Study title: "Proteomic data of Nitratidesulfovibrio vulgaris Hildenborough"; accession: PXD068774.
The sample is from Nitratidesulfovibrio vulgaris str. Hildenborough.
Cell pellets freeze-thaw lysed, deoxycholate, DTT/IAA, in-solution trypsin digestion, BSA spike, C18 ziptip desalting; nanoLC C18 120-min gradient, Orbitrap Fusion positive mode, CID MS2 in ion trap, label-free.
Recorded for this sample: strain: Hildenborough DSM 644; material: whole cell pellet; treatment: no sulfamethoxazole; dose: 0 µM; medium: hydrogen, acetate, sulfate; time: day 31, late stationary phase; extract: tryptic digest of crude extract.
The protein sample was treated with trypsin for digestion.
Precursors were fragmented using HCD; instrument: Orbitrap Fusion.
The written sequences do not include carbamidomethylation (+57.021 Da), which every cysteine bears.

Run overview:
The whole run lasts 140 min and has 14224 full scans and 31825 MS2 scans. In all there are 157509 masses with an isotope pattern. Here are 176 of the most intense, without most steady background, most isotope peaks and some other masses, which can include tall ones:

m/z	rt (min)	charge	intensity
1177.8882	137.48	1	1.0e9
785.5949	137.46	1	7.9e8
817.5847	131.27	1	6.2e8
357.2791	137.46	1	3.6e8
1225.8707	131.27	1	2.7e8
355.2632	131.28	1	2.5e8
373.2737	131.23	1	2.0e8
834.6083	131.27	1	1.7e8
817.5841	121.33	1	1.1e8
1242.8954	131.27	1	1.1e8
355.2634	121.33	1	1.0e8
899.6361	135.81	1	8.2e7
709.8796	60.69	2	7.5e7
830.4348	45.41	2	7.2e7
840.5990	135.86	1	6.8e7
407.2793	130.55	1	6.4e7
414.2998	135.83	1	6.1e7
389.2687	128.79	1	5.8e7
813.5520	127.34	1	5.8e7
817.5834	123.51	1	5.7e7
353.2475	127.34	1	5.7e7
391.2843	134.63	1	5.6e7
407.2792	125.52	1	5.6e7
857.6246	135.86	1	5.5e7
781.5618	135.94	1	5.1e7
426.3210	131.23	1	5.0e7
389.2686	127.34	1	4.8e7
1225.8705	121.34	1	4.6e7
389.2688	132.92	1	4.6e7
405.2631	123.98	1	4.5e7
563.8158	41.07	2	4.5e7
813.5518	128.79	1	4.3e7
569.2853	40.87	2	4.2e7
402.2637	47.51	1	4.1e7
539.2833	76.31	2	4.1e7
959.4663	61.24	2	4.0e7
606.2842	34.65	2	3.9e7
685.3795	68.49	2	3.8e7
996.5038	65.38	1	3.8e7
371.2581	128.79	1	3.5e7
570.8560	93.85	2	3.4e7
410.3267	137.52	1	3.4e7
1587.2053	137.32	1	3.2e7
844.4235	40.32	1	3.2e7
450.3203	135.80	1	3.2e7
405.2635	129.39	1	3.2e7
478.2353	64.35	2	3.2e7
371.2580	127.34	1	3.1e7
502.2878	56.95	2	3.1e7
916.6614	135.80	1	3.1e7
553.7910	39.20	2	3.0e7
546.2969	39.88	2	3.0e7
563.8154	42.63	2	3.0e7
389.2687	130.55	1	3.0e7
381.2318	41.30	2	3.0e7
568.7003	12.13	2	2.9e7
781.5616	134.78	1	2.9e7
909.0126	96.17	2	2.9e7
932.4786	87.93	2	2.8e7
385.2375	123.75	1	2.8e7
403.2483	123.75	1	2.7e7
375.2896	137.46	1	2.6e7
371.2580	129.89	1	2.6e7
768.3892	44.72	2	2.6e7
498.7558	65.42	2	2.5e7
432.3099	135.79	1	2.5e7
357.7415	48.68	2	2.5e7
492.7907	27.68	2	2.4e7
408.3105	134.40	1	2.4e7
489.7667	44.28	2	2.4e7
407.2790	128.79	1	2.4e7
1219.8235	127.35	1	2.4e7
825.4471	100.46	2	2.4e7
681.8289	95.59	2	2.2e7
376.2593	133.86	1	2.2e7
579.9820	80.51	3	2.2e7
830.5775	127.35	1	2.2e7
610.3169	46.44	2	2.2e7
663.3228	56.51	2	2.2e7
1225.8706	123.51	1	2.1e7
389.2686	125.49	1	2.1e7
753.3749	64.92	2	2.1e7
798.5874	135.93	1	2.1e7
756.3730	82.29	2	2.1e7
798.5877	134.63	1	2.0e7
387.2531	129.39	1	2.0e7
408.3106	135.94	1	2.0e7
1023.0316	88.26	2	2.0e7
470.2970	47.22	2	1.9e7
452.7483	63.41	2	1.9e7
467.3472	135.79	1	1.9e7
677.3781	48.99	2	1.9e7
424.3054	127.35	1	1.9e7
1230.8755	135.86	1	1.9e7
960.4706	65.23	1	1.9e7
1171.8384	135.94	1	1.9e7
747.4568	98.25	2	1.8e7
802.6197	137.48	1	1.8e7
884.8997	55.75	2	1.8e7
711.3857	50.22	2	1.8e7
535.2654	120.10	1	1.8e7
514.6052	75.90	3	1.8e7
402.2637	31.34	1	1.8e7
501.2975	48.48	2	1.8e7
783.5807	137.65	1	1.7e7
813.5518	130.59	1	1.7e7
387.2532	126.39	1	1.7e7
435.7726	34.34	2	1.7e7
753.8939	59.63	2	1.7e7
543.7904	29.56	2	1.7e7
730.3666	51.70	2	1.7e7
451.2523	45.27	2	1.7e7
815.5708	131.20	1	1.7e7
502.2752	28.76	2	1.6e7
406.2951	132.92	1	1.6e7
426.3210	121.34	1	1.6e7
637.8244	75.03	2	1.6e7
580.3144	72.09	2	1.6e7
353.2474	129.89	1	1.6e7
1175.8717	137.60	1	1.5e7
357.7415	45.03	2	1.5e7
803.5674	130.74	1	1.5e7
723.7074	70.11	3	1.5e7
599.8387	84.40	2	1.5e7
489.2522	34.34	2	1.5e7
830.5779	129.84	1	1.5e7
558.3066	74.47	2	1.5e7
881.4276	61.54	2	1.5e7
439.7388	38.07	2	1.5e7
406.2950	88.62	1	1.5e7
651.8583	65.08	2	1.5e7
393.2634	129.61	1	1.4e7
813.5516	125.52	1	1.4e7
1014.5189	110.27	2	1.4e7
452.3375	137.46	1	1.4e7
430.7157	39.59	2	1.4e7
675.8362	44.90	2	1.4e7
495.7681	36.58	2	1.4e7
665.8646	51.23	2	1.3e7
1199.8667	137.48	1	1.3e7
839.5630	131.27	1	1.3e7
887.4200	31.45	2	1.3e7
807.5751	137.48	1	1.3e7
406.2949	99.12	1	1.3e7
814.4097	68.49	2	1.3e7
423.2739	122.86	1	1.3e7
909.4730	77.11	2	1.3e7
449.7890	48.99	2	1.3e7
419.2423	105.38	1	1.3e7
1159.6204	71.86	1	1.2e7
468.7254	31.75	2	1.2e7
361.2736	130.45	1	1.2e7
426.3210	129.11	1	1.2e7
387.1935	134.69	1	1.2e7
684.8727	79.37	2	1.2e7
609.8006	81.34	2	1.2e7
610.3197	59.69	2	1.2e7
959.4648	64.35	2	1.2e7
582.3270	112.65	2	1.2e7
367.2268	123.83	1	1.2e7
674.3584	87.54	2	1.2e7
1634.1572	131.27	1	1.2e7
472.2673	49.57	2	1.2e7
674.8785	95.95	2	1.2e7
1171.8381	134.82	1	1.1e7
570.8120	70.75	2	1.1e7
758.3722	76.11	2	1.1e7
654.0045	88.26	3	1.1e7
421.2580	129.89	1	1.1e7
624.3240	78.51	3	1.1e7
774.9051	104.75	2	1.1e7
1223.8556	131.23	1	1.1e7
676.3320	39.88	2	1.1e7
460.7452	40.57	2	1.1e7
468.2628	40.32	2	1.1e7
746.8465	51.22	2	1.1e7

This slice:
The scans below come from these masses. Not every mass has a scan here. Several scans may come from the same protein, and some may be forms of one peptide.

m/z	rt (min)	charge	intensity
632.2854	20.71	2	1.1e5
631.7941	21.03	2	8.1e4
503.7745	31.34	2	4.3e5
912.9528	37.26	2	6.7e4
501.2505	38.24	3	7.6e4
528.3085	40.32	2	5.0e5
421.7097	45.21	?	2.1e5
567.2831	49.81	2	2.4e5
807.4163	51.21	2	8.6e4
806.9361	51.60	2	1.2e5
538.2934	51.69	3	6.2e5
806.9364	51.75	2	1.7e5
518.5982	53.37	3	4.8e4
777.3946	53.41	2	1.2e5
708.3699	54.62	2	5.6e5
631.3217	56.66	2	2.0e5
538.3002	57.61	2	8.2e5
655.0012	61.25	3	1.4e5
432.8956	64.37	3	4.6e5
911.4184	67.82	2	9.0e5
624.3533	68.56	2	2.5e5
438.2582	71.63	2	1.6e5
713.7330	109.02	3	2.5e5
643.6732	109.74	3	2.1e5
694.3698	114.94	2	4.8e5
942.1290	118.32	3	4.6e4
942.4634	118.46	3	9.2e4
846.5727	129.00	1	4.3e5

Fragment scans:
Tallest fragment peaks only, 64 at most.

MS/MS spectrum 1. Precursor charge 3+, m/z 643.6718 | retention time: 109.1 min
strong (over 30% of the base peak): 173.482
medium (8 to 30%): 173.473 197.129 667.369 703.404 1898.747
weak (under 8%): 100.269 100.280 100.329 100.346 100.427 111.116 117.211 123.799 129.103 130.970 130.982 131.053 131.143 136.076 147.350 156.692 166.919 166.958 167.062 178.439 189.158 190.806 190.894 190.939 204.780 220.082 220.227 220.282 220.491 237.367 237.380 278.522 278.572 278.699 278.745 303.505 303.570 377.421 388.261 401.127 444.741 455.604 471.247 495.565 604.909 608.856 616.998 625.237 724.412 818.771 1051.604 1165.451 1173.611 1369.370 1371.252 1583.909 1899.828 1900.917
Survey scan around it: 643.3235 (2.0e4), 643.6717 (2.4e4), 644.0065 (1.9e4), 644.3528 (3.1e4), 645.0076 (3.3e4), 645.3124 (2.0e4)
Peak labels: -
Putative peptide: not identified

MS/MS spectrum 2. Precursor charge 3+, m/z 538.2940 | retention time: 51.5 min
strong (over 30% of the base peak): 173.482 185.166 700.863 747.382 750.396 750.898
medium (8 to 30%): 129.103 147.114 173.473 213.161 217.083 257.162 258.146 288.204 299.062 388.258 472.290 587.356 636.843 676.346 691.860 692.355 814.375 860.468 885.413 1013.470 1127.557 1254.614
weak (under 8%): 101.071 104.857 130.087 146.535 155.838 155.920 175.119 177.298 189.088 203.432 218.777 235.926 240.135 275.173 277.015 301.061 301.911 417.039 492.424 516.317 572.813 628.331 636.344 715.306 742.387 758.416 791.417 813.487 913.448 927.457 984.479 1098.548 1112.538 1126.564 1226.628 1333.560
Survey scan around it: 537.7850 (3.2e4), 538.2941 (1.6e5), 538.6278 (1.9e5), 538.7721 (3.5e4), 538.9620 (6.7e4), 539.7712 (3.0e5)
Peak labels:
y1	147.114
y2	275.173
y3	388.258
y4	516.317
y5	587.356
y11(2+)	636.344
y12(2+)	700.863
y13(2+)	750.396
b2	213.161
b8	927.457
y1-H2O	129.103
y1-NH3	130.087
y2-H2O	257.162
y2-NH3	258.146
y12-H2O(2+)	691.860
y12-NH3(2+)	692.355
a2	185.166
immonium Q	101.071
y13(2+) isotope	750.898
Putative peptide: IVEQGRDEVAQLQK
Estimated probability: 0.99
From: Methyl-accepting chemotaxis protein, putative (DVU_3035, Q726S1)

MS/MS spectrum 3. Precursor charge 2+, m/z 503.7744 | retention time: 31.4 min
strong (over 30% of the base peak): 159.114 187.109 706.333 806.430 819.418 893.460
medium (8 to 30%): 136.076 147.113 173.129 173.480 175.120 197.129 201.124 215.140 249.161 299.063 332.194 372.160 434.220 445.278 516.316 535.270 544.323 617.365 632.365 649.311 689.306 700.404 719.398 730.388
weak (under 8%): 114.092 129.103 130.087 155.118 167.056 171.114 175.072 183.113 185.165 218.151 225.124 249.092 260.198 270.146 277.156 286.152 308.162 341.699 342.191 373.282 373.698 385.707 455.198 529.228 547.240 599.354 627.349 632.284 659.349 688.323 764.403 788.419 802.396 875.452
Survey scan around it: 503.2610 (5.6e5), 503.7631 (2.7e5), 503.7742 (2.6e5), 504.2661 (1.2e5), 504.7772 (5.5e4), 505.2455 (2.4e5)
Peak labels:
y1	147.113
y2	260.198
y3	373.282
y6	632.365
y7	719.398
y8	806.430
y9	893.460
b2	201.124
y1-H2O	129.103
y1-NH3	130.087
y8-H2O	788.419
y9-H2O	875.452
b2-H2O	183.113
b3-H2O	270.146
a2	173.129
Putative peptide: LSSSSGDLLK
Estimated probability: 0.99
From: Methyl-accepting chemotaxis protein, putative (DVU_3035, Q726S1)
Further peaks fit a co-eluting peptide: SVIGNTMQR [z=2] - y1 175.120, b2 187.109, y3 434.220, y4 535.270, y5 649.311, y6 706.333, y7 819.418

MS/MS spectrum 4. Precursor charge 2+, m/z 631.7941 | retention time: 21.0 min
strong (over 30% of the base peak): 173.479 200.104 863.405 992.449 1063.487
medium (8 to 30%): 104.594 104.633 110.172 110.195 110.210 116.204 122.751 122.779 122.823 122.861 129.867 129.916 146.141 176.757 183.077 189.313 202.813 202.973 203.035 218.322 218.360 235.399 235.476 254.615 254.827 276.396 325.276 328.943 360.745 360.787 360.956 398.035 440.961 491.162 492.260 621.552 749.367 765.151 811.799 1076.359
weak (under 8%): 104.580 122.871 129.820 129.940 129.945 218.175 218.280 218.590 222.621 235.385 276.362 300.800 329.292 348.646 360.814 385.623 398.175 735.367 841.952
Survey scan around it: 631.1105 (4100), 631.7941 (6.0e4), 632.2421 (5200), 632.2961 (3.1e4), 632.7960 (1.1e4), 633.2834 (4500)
Peak labels:
y4	492.260
y7	749.367
y8	863.405
y9	992.449
y10	1063.487
b2	200.104
b2-NH3	183.077
Putative peptide: AQAENGAEMVSR
Estimated probability: 0.90
From: Methyl-accepting chemotaxis protein, putative (DVU_3035, Q726S1)

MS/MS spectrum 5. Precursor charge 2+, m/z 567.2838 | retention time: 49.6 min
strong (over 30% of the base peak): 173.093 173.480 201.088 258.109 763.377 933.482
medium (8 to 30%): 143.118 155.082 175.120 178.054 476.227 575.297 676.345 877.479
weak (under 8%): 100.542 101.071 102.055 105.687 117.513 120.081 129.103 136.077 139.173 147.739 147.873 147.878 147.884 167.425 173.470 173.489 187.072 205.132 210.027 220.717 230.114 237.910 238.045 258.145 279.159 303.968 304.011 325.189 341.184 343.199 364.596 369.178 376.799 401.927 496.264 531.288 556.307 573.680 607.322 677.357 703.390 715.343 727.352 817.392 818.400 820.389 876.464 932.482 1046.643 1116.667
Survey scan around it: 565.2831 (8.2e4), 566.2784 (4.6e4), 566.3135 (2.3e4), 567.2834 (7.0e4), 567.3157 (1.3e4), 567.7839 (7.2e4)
Peak labels:
y1	175.120
y3	476.227
y4	575.297
y5	676.345
y6	763.377
y7	876.464
y8	933.482
b2	201.088
b3	258.109
a2	173.093
a3	230.114
int EG	187.072
int GIS	258.145
immonium E	102.055
Putative peptide: AEGISTVWDR
Estimated probability: 0.99
From: Carbon monoxide dehydrogenase (cooS, Q72A99)

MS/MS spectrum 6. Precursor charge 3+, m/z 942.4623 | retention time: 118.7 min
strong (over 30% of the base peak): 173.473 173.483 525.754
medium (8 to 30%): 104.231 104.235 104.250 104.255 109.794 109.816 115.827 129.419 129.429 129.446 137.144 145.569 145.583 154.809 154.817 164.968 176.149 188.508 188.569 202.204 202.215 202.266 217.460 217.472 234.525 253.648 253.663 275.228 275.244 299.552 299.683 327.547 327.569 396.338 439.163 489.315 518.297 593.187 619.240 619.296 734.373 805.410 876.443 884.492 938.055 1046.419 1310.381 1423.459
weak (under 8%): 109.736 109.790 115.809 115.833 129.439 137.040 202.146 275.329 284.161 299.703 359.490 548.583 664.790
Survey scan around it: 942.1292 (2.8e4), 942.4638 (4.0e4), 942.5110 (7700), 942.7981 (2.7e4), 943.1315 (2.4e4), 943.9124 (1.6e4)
Peak labels:
y4	518.297
y6	734.373
y7	805.410
y8	876.443
b11(2+)	525.754
Putative peptide: TAHDAAGQVQAIVAAAEEQSAASEEITR picked at isotope +1
Estimated probability: 0.60
Runners-up: something else, 0.40
From: Methyl-accepting chemotaxis protein, putative (DVU_3035, Q726S1), if the peptide is right

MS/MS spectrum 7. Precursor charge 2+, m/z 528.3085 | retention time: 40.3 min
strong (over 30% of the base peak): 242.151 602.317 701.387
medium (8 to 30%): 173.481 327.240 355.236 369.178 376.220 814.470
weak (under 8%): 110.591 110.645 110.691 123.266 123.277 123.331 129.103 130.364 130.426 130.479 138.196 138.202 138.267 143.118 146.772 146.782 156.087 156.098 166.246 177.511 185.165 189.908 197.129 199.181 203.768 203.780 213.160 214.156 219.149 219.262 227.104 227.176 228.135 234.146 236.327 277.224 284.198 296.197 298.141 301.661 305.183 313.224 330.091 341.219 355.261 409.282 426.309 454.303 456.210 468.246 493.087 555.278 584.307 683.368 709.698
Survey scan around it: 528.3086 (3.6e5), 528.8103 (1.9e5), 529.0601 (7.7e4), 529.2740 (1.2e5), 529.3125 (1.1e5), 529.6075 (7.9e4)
Peak labels:
y2	234.146
y3	305.183
y4	376.220
y6	602.317
y6(2+)	301.661
y7	701.387
y8	814.470
b3	242.151
b4	355.236
b5	454.303
y1-H2O	129.103
y6-H2O	584.307
y7-H2O	683.368
a3	214.156
a4	327.240
a5	426.309
int LV-CO	185.165
int VP	197.129
int LL-CO	199.181
int LV	213.160
int PE	227.104
int LL	227.176
int GLL	284.198
int PEA	298.141
int PEAA	369.178
int PEAAS	456.210
Putative peptide: AGLLVPEAASK
Estimated probability: 0.99
From: Carbon monoxide dehydrogenase (cooS, Q72A99)

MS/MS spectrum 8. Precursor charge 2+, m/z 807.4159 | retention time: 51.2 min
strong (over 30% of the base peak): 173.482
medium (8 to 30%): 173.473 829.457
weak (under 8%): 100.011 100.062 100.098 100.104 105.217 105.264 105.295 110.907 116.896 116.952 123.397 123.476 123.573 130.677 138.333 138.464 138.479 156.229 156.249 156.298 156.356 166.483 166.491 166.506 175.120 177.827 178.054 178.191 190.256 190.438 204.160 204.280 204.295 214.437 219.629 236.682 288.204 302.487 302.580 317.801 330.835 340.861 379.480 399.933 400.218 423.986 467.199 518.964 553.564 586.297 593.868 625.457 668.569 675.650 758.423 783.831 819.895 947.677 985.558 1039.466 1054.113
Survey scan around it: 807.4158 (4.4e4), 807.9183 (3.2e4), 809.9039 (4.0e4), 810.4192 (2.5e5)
Peak labels:
y1	175.120
y2	288.204
y7	758.423
y8	829.457
Putative peptide: EATGAAQGVAAGNLDIR
Estimated probability: 0.90
From: Methyl-accepting chemotaxis protein, putative (DVU_3035, Q726S1)

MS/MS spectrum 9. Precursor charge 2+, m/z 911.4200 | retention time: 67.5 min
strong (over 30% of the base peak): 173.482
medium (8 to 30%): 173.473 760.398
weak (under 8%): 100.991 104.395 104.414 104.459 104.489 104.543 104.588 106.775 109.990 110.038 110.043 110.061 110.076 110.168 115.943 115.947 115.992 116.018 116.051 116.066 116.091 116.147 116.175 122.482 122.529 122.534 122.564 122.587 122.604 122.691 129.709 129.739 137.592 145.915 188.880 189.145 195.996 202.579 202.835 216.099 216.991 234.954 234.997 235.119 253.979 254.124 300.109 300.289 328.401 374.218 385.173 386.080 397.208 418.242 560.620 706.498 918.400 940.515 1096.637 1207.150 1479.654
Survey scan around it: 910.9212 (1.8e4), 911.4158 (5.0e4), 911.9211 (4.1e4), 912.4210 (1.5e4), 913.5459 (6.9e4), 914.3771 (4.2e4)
Peak labels:
y4	374.218
y8	760.398
b2	216.099
Putative peptide: TNVDSMDEAVSAIDGAAR
Estimated probability: 0.55
Runners-up: something else, 0.45
From: Methyl-accepting chemotaxis protein, putative (DVU_3035, Q726S1), if the peptide is right

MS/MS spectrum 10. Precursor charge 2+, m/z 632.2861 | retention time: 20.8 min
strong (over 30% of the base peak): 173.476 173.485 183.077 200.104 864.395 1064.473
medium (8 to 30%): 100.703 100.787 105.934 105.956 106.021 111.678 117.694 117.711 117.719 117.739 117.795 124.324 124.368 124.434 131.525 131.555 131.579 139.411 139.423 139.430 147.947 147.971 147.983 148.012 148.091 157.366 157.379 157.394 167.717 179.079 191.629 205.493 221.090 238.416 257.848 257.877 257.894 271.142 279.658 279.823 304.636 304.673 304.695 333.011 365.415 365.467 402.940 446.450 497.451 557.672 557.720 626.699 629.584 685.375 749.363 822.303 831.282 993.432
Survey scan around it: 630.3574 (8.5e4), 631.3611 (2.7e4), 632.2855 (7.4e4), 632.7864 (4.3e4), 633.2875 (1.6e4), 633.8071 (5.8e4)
Relative to scan 4, the neutral mass is about 0.98 Da heavier. Shared peaks include scan 4's b2 and y7. Moved by the same mass: scan 4's y8 to 864.395, y9 to 993.432, y10 to 1064.473.
Peak labels:
y7	749.363
y8	864.395
y9	993.432
y10	1064.473
b2	200.104
b3	271.142
b2-NH3	183.077
Putative peptide: AQAEN[+0.9840]GAEMVSR
Estimated probability: 0.75
Runners-up: something else, 0.25
From: Methyl-accepting chemotaxis protein, putative (DVU_3035, Q726S1), if the peptide is right

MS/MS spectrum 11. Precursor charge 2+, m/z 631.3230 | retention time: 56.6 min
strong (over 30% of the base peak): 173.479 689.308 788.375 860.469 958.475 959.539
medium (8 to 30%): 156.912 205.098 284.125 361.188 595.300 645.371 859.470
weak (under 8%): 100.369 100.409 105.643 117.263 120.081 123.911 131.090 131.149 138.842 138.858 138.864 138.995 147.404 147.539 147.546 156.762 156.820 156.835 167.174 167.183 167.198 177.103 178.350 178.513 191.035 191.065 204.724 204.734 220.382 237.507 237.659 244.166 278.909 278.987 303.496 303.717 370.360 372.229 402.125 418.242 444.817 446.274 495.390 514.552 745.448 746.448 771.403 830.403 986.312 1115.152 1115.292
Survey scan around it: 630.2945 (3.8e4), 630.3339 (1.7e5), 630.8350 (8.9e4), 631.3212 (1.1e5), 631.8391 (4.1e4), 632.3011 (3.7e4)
Peak labels:
y2	244.166
y6	689.308
y7	788.375
y9	958.475
b2	205.098
b4	361.188
a2	177.103
immonium F	120.081
Putative peptide: GFVGIVGCNNPK
Estimated probability: 0.99
From: Carbon monoxide dehydrogenase (cooS, Q72A99)

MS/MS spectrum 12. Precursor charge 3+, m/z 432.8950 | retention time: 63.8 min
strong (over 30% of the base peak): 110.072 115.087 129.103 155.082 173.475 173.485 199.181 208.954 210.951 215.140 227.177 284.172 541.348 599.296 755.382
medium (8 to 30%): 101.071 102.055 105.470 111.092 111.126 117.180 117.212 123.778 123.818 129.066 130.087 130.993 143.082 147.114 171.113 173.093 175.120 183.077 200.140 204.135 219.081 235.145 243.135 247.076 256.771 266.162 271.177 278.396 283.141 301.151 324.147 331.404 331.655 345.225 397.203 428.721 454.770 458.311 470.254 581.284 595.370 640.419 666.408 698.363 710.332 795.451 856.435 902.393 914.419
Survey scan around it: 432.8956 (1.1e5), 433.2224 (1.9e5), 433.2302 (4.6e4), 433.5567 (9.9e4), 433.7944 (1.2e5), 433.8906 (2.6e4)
Peak labels:
y1	175.120
y3	345.225
y4	458.311
y5	595.370
y6	666.408
y7	795.451
y8(2+)	454.770
b2	143.082
a2	115.087
immonium E	102.055
immonium H	110.072
Putative peptide: AADMLEAHIVAR
Estimated probability: 0.99
From: Carbon monoxide dehydrogenase (cooS, Q72A99)
Further peaks fit a co-eluting peptide: LEAGATGVEWHK [z=3] - y1 147.114, b2 243.135, y2 284.172, y3 470.254, y4 599.296, y5 698.363, y6 755.382, y7 856.435

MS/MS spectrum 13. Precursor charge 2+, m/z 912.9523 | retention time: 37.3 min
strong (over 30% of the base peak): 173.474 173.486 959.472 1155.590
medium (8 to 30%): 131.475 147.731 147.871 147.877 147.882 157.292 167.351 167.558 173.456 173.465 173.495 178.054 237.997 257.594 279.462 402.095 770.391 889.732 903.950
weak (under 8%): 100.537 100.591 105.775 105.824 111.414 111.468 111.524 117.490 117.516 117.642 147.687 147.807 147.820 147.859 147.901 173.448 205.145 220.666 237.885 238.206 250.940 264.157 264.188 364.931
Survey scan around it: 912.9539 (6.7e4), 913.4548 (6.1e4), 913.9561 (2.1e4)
Peak labels:
y8	959.472
y10	1155.590
parent-H2O(2+)	903.950
Putative peptide: QASPTANPVPDEQELTK
Estimated probability: 0.60
Runners-up: something else, 0.40
From: Uncharacterized protein (DVU_1389, Q72C95), if the peptide is right

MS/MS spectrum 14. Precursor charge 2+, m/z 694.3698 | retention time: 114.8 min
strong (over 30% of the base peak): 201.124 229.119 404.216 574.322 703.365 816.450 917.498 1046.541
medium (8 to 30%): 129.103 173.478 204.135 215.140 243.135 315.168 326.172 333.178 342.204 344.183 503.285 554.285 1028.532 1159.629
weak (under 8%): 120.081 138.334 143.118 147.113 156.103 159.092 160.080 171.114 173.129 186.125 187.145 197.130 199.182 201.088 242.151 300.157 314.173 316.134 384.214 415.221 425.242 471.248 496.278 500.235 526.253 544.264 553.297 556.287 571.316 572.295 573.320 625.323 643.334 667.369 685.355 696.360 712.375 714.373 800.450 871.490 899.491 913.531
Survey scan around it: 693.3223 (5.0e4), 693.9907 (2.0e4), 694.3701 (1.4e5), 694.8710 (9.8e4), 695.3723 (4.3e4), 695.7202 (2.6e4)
Peak labels:
y1	147.113
y2	204.135
y3	333.178
y4	404.216
y5	503.285
y6	574.322
y7	703.365
y8	816.450
y9	917.498
y10	1046.541
y11	1159.629
b2	229.119
b3	342.204
b4	471.248
b5	572.295
y1-H2O	129.103
y2-H2O	186.125
y3-H2O	315.168
y9-H2O	899.491
y10-H2O	1028.532
y11-H2O(2+)	571.316
b5-H2O	554.285
b6-H2O	667.369
a2	201.124
int AV-CO	143.118
int AV	171.114
int TL-CO	187.145
int TL-H2O	197.130
int EA	201.088
int TL	215.140
int AVA	242.151
int IE	243.135
int EAV	300.157
int LEA	314.173
int IET-H2O	326.172
int IET	344.183
int TLEA	415.221
Putative peptide: DLIETLEAVAEGK
Estimated probability: 0.99
From: Carbon monoxide dehydrogenase (cooS, Q72A99)

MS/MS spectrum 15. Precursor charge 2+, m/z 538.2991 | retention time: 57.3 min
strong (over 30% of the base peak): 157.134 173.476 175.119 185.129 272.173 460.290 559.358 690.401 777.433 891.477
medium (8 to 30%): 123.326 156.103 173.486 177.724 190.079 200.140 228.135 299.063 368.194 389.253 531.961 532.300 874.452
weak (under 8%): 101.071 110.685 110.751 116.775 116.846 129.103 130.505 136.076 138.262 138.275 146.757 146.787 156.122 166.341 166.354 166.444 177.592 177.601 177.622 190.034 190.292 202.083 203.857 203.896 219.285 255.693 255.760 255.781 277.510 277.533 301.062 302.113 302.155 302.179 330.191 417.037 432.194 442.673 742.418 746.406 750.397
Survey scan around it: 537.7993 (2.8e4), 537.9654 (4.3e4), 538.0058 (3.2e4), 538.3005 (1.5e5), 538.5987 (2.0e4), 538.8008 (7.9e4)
Peak labels:
y1	175.119
y3	389.253
y4	460.290
y5	559.358
y6	690.401
y7	777.433
y8	891.477
b2	185.129
y8-NH3	874.452
b4-H2O	368.194
a2	157.134
int LN-CO	200.140
int NS	202.083
int LN	228.135
int MVA	302.155
int NSMV	432.194
Putative peptide: ALNSMVATLR
Estimated probability: 0.99
From: Methyl-accepting chemotaxis protein, putative (DVU_3035, Q726S1)

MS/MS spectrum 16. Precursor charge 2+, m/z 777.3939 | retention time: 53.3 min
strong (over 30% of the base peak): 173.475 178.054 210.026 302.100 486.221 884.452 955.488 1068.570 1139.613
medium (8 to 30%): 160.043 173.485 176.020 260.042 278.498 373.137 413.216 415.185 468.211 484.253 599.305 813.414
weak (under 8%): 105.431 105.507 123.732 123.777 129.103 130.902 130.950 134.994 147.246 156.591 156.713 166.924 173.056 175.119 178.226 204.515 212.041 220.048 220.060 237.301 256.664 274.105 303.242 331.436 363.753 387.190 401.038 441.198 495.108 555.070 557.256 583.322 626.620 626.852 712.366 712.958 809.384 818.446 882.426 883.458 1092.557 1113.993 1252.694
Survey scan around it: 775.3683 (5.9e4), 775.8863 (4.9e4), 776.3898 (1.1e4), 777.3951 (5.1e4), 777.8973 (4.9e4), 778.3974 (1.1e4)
Peak labels:
y3	413.216
y4	484.253
y5	583.322
y6	712.366
y7	813.414
y8	884.452
y9	955.488
y10	1068.570
y11	1139.613
y12	1252.694
y12(2+)	626.852
b2	173.056
b3	302.100
b4	415.185
b5	486.221
b6	599.305
y1-H2O	129.103
b5-H2O	468.211
a3	274.105
a4	387.190
Putative peptide: DGEIAIAATEVAHEK
Estimated probability: 0.99
From: Uncharacterized protein (DVU_1389, Q72C95)

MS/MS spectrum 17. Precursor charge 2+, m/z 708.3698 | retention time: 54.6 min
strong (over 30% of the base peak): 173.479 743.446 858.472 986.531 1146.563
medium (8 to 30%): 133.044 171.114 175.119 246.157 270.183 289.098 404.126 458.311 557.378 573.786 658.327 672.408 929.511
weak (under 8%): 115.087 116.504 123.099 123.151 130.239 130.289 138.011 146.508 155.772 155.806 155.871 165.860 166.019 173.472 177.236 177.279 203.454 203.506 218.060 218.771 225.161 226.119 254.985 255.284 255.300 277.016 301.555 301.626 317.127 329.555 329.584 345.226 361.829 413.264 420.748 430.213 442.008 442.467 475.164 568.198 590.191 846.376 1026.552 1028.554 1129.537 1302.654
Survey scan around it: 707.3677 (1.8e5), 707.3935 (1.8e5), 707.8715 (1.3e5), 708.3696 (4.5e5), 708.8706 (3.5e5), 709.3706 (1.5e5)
Peak labels:
y1	175.119
y2	246.157
y3	345.226
y4	458.311
y5	557.378
y6	672.408
y7	743.446
y8	858.472
y9	929.511
y10	986.531
y11	1146.563
y11(2+)	573.786
y13	1302.654
b2	171.114
b3	270.183
b4	430.213
y11-NH3	1129.537
int CG	218.060
int CGA	289.098
int GVC	317.127
int CGAD	404.126
immonium C(cam)	133.044
Putative peptide: LGVCGADADVIVAR
Estimated probability: 0.99
From: Carbon monoxide dehydrogenase (cooS, Q72A99)

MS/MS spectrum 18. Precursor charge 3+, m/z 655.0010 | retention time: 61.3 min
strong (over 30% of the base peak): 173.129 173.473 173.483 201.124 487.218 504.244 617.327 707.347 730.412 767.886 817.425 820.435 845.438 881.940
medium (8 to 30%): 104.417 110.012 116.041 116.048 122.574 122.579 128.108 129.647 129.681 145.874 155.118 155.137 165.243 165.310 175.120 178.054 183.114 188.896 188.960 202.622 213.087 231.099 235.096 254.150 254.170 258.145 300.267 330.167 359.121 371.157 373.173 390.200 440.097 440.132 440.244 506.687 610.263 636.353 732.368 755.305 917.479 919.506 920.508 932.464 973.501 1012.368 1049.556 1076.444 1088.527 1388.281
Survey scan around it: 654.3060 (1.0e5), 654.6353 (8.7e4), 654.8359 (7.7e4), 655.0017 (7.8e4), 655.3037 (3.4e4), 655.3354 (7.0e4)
Peak labels:
y1	175.120
y5	636.353
y12(2+)	732.368
y13(2+)	767.886
y14(2+)	817.425
y15(2+)	881.940
y16(2+)	932.464
b2	201.124
b3	330.167
b2-H2O	183.114
a2	173.129
Putative peptide: VTEVANAEELRDIYGQR
Estimated probability: 0.90
From: Uncharacterized protein (DVU_1389, Q72C95)

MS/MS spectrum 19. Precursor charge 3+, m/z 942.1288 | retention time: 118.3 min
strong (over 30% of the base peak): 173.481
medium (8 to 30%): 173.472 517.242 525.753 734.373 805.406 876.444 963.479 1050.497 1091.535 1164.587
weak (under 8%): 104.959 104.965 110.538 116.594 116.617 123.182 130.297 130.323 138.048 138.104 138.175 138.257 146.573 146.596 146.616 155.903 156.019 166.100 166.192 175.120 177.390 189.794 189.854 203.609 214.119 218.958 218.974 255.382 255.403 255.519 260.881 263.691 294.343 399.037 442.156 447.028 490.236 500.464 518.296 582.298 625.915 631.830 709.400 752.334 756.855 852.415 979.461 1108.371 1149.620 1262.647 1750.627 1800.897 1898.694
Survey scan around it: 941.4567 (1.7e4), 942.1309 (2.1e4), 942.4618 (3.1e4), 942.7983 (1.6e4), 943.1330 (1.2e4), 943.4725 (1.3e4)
Peak labels:
y1	175.120
y4	518.296
y6	734.373
y7	805.406
y8	876.444
y9	963.479
y10	1091.535
b8	752.334
b10	979.461
b10(2+)	490.236
b11	1050.497
b11(2+)	525.753
b12(2+)	582.298
b13	1262.647
b13(2+)	631.830
b3-H2O(2+)	146.573
b11-NH3(2+)	517.242
int AAA	214.119
Putative peptide: TAHDAAGQVQAIVAAAEEQSAASEEITR
Estimated probability: 0.90
From: Methyl-accepting chemotaxis protein, putative (DVU_3035, Q726S1)

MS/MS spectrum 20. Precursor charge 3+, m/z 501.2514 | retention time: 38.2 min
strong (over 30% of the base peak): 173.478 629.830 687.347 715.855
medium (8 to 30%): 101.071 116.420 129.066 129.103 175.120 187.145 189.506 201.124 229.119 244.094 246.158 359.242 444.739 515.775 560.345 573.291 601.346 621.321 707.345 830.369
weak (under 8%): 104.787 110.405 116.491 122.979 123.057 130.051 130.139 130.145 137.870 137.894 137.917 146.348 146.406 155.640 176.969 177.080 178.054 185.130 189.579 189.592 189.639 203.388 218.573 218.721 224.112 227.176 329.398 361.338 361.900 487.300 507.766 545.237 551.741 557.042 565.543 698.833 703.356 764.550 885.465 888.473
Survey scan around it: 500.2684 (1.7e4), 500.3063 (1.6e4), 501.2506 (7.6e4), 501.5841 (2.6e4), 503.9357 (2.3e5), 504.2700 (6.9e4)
Peak labels:
y1	175.120
y2	246.158
y3	359.242
y4	487.300
y5	601.346
y9(2+)	515.775
y10(2+)	573.291
y11(2+)	629.830
y12(2+)	687.347
y13(2+)	715.855
b2	129.066
b3	244.094
y11-NH3(2+)	621.321
y13-NH3(2+)	707.345
a2	101.071
int LA	185.130
int DI-CO	201.124
int DI	229.119
Putative peptide: AGDIDRGTDNQLAR
Estimated probability: 0.99
From: Methyl-accepting chemotaxis protein, putative (DVU_3035, Q726S1)

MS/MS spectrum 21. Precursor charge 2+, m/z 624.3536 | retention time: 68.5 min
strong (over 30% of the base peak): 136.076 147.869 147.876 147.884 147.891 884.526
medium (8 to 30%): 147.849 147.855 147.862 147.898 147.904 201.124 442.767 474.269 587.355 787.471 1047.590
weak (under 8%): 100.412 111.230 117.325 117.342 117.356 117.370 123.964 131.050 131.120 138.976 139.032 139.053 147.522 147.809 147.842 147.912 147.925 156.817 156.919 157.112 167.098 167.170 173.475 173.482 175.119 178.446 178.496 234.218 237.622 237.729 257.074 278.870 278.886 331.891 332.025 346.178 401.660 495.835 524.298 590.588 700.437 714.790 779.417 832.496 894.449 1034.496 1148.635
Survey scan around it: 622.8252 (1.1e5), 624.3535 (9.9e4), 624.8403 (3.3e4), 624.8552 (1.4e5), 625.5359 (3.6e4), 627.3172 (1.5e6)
Peak labels:
y1	175.119
y4	474.269
y5	587.355
y6	700.437
y7	787.471
y8	884.526
y8(2+)	442.767
y9	1047.590
y9(2+)	524.298
y10	1148.635
b2	201.124
b3-H2O	346.178
immonium Y	136.076
Putative peptide: VTYPSLLGIER
Estimated probability: 0.99
From: Geranylgeranyl diphosphate synthase (DVU_1349, Q72CD4)

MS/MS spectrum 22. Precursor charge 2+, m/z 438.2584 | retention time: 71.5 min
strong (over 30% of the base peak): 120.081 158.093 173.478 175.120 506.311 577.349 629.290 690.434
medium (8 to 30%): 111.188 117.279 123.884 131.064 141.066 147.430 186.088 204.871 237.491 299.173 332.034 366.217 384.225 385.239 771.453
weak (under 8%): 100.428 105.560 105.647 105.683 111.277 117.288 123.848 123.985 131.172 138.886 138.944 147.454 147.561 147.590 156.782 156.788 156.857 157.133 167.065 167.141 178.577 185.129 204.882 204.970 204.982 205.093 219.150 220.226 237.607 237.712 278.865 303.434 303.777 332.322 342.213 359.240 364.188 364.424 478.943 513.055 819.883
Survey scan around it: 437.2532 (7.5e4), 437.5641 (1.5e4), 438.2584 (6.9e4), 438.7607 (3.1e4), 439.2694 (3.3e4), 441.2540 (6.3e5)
Peak labels:
y1	175.120
y3	359.240
y4	506.311
y5	577.349
y6	690.434
b2	186.088
b3	299.173
y3-NH3	342.213
a2	158.093
immonium F	120.081
Putative peptide: NALAFLAR
Estimated probability: 0.99
From: Carbon monoxide dehydrogenase (cooS, Q72A99)

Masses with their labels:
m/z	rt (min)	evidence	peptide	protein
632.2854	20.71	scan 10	AQAEN[+0.9840]GAEMVSR (uncertain)	Methyl-accepting chemotaxis protein, putative (Q726S1), if the peptide is right
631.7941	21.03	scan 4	AQAENGAEMVSR	Methyl-accepting chemotaxis protein, putative (Q726S1)
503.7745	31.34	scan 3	LSSSSGDLLK	Methyl-accepting chemotaxis protein, putative (Q726S1)
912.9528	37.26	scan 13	QASPTANPVPDEQELTK (uncertain)	Uncharacterized protein (Q72C95), if the peptide is right
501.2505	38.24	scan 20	AGDIDRGTDNQLAR	Methyl-accepting chemotaxis protein, putative (Q726S1)
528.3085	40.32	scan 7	AGLLVPEAASK	cooS
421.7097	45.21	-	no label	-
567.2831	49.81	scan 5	AEGISTVWDR	cooS
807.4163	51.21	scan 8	EATGAAQGVAAGNLDIR	Methyl-accepting chemotaxis protein, putative (Q726S1)
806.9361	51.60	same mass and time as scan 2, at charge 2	IVEQGRDEVAQLQK	Methyl-accepting chemotaxis protein, putative (Q726S1)
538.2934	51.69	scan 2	IVEQGRDEVAQLQK	Methyl-accepting chemotaxis protein, putative (Q726S1)
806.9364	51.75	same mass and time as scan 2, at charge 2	IVEQGRDEVAQLQK	Methyl-accepting chemotaxis protein, putative (Q726S1)
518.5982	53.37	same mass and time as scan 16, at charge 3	DGEIAIAATEVAHEK	Uncharacterized protein (Q72C95)
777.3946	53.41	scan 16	DGEIAIAATEVAHEK	Uncharacterized protein (Q72C95)
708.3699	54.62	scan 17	LGVCGADADVIVAR	cooS
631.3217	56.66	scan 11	GFVGIVGCNNPK	cooS
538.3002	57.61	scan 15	ALNSMVATLR	Methyl-accepting chemotaxis protein, putative (Q726S1)
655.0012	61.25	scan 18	VTEVANAEELRDIYGQR	Uncharacterized protein (Q72C95)
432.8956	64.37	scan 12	AADMLEAHIVAR	cooS
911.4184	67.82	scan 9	TNVDSMDEAVSAIDGAAR (uncertain)	Methyl-accepting chemotaxis protein, putative (Q726S1), if the peptide is right
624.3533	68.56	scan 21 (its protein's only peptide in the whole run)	VTYPSLLGIER	Geranylgeranyl diphosphate synthase (Q72CD4) (rests on one peptide)
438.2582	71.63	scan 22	NALAFLAR	cooS
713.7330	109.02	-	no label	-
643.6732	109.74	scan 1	no label	-
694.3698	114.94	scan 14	DLIETLEAVAEGK	cooS
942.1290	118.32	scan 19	TAHDAAGQVQAIVAAAEEQSAASEEITR	Methyl-accepting chemotaxis protein, putative (Q726S1)
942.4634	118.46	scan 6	TAHDAAGQVQAIVAAAEEQSAASEEITR picked at isotope +1 (uncertain)	Methyl-accepting chemotaxis protein, putative (Q726S1), if the peptide is right
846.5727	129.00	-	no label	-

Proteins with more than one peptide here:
- Scans 2, 3, 4, 8, 15, 19 and 20: 7 peptides of Methyl-accepting chemotaxis protein, putative (DVU_3035, Q726S1). These scans cover residues 184-224, 291-304, 338-349, 465-474 and 479-506 of its 550 residues. Scans 6, 9 and 10 may belong here too.
- Scans 5, 7, 11, 12, 14, 17 and 22: 7 peptides of Carbon monoxide dehydrogenase (cooS, Q72A99). These scans cover residues 25-34, 71-84, 103-115, 164-171, 441-452, 486-496 and 610-621 of its 629 residues.
- Scans 16 and 18: 2 peptides of Uncharacterized protein (DVU_1389, Q72C95). These scans cover residues 186-200 and 220-236 of its 377 residues. Scan 13 may belong here too.